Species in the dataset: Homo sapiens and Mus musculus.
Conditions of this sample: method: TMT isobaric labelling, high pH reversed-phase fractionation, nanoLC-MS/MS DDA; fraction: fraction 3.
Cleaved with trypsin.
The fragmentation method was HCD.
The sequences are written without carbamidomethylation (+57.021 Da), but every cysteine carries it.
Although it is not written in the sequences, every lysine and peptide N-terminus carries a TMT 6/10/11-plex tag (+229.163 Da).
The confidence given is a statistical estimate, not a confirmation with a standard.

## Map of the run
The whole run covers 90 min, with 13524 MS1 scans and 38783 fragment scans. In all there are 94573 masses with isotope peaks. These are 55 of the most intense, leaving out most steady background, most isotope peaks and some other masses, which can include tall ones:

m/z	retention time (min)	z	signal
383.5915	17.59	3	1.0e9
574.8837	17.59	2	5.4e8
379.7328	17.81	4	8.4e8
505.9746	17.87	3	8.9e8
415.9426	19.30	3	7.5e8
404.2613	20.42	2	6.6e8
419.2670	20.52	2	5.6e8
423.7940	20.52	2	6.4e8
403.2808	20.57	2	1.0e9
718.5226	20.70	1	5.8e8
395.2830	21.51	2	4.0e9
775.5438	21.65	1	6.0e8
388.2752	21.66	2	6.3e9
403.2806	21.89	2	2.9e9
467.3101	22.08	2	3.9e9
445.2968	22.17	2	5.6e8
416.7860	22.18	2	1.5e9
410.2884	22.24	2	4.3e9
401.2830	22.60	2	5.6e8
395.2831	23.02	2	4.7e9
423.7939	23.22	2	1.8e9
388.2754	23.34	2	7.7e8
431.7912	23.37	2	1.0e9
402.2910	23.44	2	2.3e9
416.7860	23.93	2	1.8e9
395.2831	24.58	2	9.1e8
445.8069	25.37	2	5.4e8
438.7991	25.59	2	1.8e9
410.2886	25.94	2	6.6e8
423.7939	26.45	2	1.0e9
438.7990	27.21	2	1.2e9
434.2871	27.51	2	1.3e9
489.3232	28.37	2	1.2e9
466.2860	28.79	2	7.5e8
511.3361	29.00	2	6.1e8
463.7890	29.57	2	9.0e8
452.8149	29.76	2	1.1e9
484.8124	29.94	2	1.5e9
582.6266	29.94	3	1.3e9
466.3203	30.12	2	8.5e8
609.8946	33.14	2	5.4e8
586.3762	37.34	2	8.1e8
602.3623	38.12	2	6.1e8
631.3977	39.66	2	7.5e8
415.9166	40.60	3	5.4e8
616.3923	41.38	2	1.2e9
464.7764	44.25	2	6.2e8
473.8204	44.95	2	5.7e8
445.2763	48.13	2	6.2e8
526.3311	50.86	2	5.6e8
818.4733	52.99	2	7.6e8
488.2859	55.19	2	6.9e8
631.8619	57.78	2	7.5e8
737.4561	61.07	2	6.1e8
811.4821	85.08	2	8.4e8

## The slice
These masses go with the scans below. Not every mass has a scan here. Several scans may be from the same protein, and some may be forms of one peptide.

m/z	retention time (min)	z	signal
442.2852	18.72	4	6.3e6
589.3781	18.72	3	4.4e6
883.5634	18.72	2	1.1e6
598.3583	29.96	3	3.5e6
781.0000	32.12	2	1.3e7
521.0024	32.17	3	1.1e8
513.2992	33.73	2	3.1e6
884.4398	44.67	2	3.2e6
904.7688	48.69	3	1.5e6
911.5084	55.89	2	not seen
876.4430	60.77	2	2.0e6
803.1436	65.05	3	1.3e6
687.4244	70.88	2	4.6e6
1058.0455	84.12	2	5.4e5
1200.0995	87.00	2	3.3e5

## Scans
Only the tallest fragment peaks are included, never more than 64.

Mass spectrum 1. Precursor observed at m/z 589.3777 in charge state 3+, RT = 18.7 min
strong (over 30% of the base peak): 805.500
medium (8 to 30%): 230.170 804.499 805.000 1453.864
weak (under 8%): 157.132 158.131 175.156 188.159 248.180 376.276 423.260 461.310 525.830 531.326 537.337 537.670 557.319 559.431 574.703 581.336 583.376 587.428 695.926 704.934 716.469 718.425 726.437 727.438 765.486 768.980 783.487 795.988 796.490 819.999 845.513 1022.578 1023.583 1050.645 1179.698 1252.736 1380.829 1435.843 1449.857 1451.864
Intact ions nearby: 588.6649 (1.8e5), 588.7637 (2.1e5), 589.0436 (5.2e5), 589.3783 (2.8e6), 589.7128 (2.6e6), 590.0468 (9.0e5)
Explained peaks: [(230.170, "intact tag"), (376.276, "y1"), (423.260, "b3²⁺"), (461.310, "y4²⁺"), (525.830, "y5²⁺"), (559.431, "a1"), (583.376, "p-H2O³⁺"), (587.428, "b1"), (695.926, "b6²⁺"), (716.469, "b2"), (845.513, "b3"), (1179.698, "y6")]
Likeliest peptide: KEESTKK (confidence 90%)
Source protein: Microtubule-associated protein 1B (Map1b, P14873)

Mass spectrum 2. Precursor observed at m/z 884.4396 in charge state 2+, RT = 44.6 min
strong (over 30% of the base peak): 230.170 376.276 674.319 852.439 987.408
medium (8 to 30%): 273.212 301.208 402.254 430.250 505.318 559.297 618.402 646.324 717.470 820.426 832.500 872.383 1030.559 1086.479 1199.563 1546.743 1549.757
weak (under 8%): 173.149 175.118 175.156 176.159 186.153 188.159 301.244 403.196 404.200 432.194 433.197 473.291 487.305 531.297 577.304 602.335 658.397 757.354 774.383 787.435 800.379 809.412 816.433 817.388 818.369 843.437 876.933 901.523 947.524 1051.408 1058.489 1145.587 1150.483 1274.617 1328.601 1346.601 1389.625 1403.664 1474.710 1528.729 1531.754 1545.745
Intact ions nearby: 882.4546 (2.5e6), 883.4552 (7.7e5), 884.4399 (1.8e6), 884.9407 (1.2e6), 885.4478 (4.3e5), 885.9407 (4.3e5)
Explained peaks: [(230.170, "intact tag"), (273.212, "a1"), (301.208, "b1"), (376.276, "y1"), (402.254, "a2"), (430.250, "b2"), (487.305, "y2-H2O"), (505.318, "y2"), (531.297, "a3"), (559.297, "b3"), (618.402, "y3"), (646.324, "a4"), (674.319, "b4"), (717.470, "y4"), (757.354, "b5-CH4SO"), (832.500, "y5"), (852.439, "p-CH4SO²⁺"), (872.383, "b6-CH4SO"), (947.524, "y6"), (987.408, "b7-CH4SO"), (1030.559, "y7-CH4SO"), (1051.408, "b7"), (1086.479, "b8-CH4SO"), (1145.587, "y8-CH4SO"), (1150.483, "b8"), (1199.563, "b9-CH4SO"), (1328.601, "b10-CH4SO")]
Likeliest peptide: AEEDM[+15.9949]DDVLEK (confidence 99%)
Source protein: Microtubule-associated protein 1B (Map1b, P14873)

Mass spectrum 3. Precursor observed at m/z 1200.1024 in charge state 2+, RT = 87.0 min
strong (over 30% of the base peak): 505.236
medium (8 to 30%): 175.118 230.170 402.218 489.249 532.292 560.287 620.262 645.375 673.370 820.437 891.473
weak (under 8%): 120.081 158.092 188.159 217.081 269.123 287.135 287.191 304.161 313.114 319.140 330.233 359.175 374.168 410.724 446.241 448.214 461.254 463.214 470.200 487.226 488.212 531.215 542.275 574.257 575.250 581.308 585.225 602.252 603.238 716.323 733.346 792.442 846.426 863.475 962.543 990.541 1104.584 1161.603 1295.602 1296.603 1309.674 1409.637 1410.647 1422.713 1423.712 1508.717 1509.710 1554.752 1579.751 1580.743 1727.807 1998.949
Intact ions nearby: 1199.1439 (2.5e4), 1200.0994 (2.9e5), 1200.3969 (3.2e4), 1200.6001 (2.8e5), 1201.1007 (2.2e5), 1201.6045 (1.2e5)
Explained peaks: [(120.081, "F immonium"), (158.092, "y1-NH3"), (175.118, "y1"), (217.081, "internal SE"), (230.170, "intact tag"), (287.135, "y2-NH3"), (287.191, "b1"), (304.161, "y2"), (319.140, "internal NGF"), (359.175, "internal NML"), (374.168, "y3-NH3"), (402.218, "b2"), (448.214, "y4"), (461.254, "a3"), (487.226, "y5-H2O"), (488.212, "y5-NH3"), (489.249, "b3"), (505.236, "y5"), (532.292, "a4"), (542.275, "b4-H2O"), (560.287, "b4"), (602.252, "y6-H2O"), (603.238, "y6-NH3"), (620.262, "y6"), (645.375, "a5"), (673.370, "b5"), (716.323, "y7-NH3"), (733.346, "y7"), (792.442, "a6"), (820.437, "b6"), (846.426, "y8"), (863.475, "a7"), (891.473, "b7"), (962.543, "a8"), (990.541, "b8"), (1104.584, "b9"), (1161.603, "b10"), (1295.602, "y12"), (1296.603, "y12 isotope"), (1409.637, "y13"), (1410.647, "y13 isotope"), (1422.713, "b12"), (1423.712, "b12 isotope"), (1508.717, "y14"), (1509.710, "y14 isotope"), (1579.751, "y15"), (1580.743, "y15 isotope")]
Likeliest peptide: GDSALFAVNGFNMLIN[+0.9840]GGSER (confidence 99%)
Source protein: Microtubule-associated protein 1B (Map1b, P14873)

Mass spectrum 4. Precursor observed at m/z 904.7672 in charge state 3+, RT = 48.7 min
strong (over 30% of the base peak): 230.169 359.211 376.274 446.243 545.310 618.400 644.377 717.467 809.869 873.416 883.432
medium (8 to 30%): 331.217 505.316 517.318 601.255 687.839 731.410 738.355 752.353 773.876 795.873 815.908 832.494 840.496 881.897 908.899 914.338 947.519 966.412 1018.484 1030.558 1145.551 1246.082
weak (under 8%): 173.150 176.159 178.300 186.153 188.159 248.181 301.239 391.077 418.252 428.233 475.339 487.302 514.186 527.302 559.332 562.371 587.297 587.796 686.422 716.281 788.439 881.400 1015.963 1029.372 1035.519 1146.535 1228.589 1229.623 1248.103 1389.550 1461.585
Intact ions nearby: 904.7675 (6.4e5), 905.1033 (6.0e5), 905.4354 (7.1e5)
Relative to scan 2, this peptide measures about 944.42 Da heavier. The peaks in common include that scan's y1, y2, y3, y4, y5 and y6.
Explained peaks: [(230.169, "intact tag"), (331.217, "a1"), (359.211, "b1"), (376.274, "y1"), (418.252, "a2"), (428.233, "b2-H2O"), (446.243, "b2"), (487.302, "y2-H2O"), (505.316, "y2"), (517.318, "a3"), (527.302, "b3-H2O"), (545.310, "b3"), (587.796, "b9²⁺"), (618.400, "y3"), (644.377, "b4"), (687.839, "b11²⁺"), (717.467, "y4"), (731.410, "b5"), (752.353, "b12²⁺"), (809.869, "b13²⁺"), (832.494, "y5"), (883.432, "p-CH4SO³⁺"), (947.519, "y6"), (1018.484, "b8"), (1030.558, "y7-CH4SO"), (1228.589, "b10-NH3")]
Likeliest peptide: ESVVSGDDRAEEDM[+15.9949]DDVLEK (confidence 99%)
Source protein: Microtubule-associated protein 1B (Map1b, P14873)

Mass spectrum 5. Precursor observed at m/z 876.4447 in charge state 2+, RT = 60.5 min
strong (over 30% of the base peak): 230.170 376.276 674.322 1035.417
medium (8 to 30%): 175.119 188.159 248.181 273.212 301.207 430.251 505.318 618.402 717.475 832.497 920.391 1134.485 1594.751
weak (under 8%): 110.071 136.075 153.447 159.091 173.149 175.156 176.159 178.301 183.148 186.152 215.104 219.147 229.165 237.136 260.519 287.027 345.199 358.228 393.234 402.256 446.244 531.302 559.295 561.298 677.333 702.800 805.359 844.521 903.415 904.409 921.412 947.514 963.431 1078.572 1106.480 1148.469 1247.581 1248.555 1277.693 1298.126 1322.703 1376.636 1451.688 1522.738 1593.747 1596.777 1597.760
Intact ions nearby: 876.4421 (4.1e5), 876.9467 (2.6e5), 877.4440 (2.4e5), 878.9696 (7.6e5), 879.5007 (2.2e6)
Compared with scan 2, the neutral mass is about 15.99 Da lighter. Recurring here: scan 2's b3, b4, y1, y2, y3, y4, y5 and y6. Moved by the same mass: scan 2's b7 to 1035.417, b8 to 1134.485.
Explained peaks: [(215.104, "internal DV"), (230.170, "intact tag"), (273.212, "a1"), (301.207, "b1"), (376.276, "y1"), (402.256, "a2"), (430.251, "b2"), (505.318, "y2"), (531.302, "a3"), (559.295, "b3"), (618.402, "y3"), (674.322, "b4"), (717.475, "y4"), (805.359, "b5"), (832.497, "y5"), (920.391, "b6"), (947.514, "y6"), (1035.417, "b7"), (1078.572, "y7"), (1134.485, "b8"), (1247.581, "b9"), (1376.636, "b10"), (1451.688, "y10")]
Likeliest peptide: AEEDMDDVLEK (confidence 99%)
Source protein: Microtubule-associated protein 1B (Map1b, P14873)

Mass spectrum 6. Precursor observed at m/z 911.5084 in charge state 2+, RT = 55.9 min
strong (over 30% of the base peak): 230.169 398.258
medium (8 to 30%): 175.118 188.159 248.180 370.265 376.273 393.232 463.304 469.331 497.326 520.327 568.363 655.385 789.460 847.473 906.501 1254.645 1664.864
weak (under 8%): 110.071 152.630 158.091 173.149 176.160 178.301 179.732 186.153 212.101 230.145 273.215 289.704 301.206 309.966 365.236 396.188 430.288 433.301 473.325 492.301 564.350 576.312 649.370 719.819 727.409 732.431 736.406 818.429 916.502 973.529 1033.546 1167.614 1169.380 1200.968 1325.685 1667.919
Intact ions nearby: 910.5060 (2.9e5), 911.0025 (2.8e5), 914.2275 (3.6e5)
Explained peaks: [(230.169, "intact tag"), (370.265, "a2"), (376.273, "y1"), (398.258, "b2"), (463.304, "y2"), (469.331, "a3"), (497.326, "b3"), (520.327, "y3"), (568.363, "b4"), (649.370, "y4"), (736.406, "y5"), (906.501, "y7"), (916.502, "b7"), (973.529, "b8"), (1167.614, "y9"), (1254.645, "y10"), (1325.685, "y11")]
Likeliest peptide: PAVASFNGLSEGSK (confidence 99%)
Source protein: Microtubule-associated protein 1B (Map1b, P14873)

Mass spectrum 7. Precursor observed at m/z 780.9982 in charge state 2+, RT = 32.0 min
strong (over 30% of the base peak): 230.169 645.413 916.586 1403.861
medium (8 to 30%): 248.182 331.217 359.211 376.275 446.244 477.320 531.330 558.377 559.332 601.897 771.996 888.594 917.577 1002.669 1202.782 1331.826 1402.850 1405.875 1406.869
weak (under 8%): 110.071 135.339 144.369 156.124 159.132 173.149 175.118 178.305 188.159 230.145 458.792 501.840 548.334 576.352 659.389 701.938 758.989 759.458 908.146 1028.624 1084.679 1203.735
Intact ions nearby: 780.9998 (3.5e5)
Explained peaks: [(230.169, "intact tag"), (331.217, "a1"), (359.211, "b1"), (376.275, "y1"), (446.244, "b2"), (458.792, "b4²⁺"), (477.320, "y2"), (501.840, "y5²⁺"), (531.330, "a3"), (558.377, "y6²⁺"), (559.332, "b3"), (601.897, "y7²⁺"), (645.413, "y4"), (771.996, "p-H2O²⁺"), (888.594, "a4"), (916.586, "b4"), (1002.669, "y5"), (1084.679, "b6"), (1202.782, "y7")]
Likeliest peptide: ESLKPATK (confidence 99%)
Source protein: Microtubule-associated protein 1B (Map1b, P14873)

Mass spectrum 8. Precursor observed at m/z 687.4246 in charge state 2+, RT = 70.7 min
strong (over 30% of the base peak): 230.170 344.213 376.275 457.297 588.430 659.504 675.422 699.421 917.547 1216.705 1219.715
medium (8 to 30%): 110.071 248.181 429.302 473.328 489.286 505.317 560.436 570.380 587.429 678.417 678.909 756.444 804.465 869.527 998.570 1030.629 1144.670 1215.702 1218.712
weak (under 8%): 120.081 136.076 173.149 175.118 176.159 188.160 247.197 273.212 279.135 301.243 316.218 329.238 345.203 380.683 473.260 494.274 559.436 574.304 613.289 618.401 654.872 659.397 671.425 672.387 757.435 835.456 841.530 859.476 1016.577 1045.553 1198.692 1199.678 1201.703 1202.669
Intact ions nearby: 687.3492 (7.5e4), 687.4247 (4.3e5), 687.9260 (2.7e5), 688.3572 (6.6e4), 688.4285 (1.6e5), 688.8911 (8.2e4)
Explained peaks: [(230.170, "intact tag"), (316.218, "a1"), (344.213, "b1"), (376.275, "y1"), (429.302, "a2"), (457.297, "b2"), (505.317, "y2"), (570.380, "b3"), (618.401, "y3"), (671.425, "a4"), (675.422, "y4"), (678.417, "p-H2O²⁺"), (678.909, "p-NH3²⁺"), (699.421, "b4"), (756.444, "b5"), (804.465, "y5"), (841.530, "a6"), (869.527, "b6"), (917.547, "y6"), (998.570, "b7"), (1030.629, "y7")]
Likeliest peptide: NILEGLEK (confidence 99%)
Source protein: Microtubule-associated protein 1B (Map1b, P14873)

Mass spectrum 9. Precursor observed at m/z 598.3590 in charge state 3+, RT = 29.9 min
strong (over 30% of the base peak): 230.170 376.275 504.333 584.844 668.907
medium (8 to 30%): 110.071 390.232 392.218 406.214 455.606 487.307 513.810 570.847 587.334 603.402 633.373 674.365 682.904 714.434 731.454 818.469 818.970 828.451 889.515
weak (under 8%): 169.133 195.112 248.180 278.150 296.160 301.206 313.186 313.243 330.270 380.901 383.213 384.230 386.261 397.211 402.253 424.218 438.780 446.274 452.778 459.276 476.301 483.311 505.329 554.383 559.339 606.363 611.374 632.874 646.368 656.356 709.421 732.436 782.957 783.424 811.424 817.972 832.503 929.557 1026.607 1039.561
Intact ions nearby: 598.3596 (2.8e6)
Explained peaks: [(230.170, "intact tag"), (376.275, "y1"), (452.778, "b4²⁺"), (487.307, "y2-H2O"), (606.363, "y3"), (889.515, "y6")]
Likeliest peptide: TESKPSVTEK (confidence 90%)
Source protein: Microtubule-associated protein 1B (Map1b, P14873)
Looks chimeric with: ATGQSHKPVPPTQVQK (4+), giving b2 402.253, b3 459.276, y2 504.333, b4 587.334, y3 603.402, b5 674.365, b6 811.424, y6 929.557

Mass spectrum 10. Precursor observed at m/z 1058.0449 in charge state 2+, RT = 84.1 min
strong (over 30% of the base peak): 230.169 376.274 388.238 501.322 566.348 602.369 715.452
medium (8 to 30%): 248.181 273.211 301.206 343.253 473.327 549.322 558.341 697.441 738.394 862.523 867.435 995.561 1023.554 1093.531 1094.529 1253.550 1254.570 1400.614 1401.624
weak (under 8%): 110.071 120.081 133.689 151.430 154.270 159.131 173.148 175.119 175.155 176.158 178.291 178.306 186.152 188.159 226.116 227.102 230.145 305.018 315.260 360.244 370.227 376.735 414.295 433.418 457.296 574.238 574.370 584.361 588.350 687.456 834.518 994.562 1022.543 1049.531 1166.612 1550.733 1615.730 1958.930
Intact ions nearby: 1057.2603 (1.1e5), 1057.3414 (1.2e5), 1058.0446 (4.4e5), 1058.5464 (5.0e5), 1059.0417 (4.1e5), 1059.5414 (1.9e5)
Explained peaks: [(120.081, "F immonium"), (227.102, "internal PE"), (230.169, "intact tag"), (273.211, "a1"), (301.206, "b1"), (360.244, "a2"), (370.227, "b2-H2O"), (376.274, "y1"), (388.238, "b2"), (473.327, "a3"), (501.322, "b3"), (549.322, "y2-NH3"), (566.348, "y2"), (574.370, "a4"), (584.361, "b4-H2O"), (602.369, "b4"), (687.456, "a5"), (697.441, "b5-H2O"), (715.452, "b5"), (738.394, "y4"), (862.523, "b6"), (867.435, "y5"), (1022.543, "b7"), (1023.554, "b7 isotope"), (1049.531, "p-NH3²⁺"), (1093.531, "y7"), (1094.529, "y7 isotope"), (1253.550, "y8")]
Likeliest peptide: ASLTLFCPEEGDW[+3.9949]K (confidence 90%)
Source protein: Microtubule-associated protein 1B (Map1b, P14873)

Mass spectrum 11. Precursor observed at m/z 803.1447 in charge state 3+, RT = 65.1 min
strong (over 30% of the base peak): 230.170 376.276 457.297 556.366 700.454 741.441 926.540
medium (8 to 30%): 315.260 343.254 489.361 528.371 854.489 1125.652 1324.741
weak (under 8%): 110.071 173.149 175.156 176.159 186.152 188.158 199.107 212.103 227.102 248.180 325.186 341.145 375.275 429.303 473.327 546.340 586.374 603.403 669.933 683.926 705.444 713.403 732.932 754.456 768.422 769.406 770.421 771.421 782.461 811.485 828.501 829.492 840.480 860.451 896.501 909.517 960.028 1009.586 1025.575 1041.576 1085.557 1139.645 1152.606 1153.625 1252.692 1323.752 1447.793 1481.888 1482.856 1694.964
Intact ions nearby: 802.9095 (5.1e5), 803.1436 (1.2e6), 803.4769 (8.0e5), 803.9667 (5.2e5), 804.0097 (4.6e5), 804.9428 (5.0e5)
Explained peaks: [(199.107, "internal PE-CO"), (212.103, "internal PN"), (227.102, "internal PE"), (230.170, "intact tag"), (315.260, "a1"), (325.186, "internal PNI"), (341.145, "internal PEN"), (343.254, "b1"), (376.276, "y1"), (429.303, "a2"), (457.297, "b2"), (489.361, "y2"), (528.371, "a3"), (556.366, "b3"), (586.374, "y3-NH3"), (603.403, "y3"), (683.926, "b8²⁺"), (700.454, "y4"), (732.932, "b9-NH3²⁺"), (741.441, "b9²⁺"), (782.461, "b5"), (811.485, "y5-H2O"), (829.492, "y5"), (854.489, "b11²⁺"), (896.501, "b6"), (909.517, "y6-NH3"), (960.028, "b13²⁺"), (1009.586, "b7"), (1041.576, "y7"), (1481.888, "b9")]
Likeliest peptide: LNVPENLKDPEPNIK (confidence 99%)
Source protein: Microtubule-associated protein 1B (Map1b, P14873)

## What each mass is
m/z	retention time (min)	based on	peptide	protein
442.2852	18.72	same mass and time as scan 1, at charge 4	KEESTKK	Map1b
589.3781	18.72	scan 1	KEESTKK	Map1b
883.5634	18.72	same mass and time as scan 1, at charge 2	KEESTKK	Map1b
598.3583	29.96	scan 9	TESKPSVTEK	Map1b
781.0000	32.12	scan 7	ESLKPATK	Map1b
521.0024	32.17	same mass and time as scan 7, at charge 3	ESLKPATK	Map1b
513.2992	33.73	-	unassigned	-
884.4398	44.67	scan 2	AEEDM[+15.9949]DDVLEK	Map1b
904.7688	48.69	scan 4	ESVVSGDDRAEEDM[+15.9949]DDVLEK	Map1b
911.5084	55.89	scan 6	PAVASFNGLSEGSK	Map1b
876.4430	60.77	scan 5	AEEDMDDVLEK	Map1b
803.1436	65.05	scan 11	LNVPENLKDPEPNIK	Map1b
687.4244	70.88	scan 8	NILEGLEK	Map1b
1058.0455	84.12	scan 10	ASLTLFCPEEGDW[+3.9949]K	Map1b
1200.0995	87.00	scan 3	GDSALFAVNGFNMLIN[+0.9840]GGSER	Map1b

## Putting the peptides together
- Scans 1, 2, 3, 4, 5, 6, 7, 8, 9, 10 and 11: 10 peptides of Microtubule-associated protein 1B (Map1b, P14873). These scans cover residues 184-197, 270-290, 359-373, 497-504, 543-550, 596-605, 759-765, 988-1007 and 1174-1187 of its 2464 residues.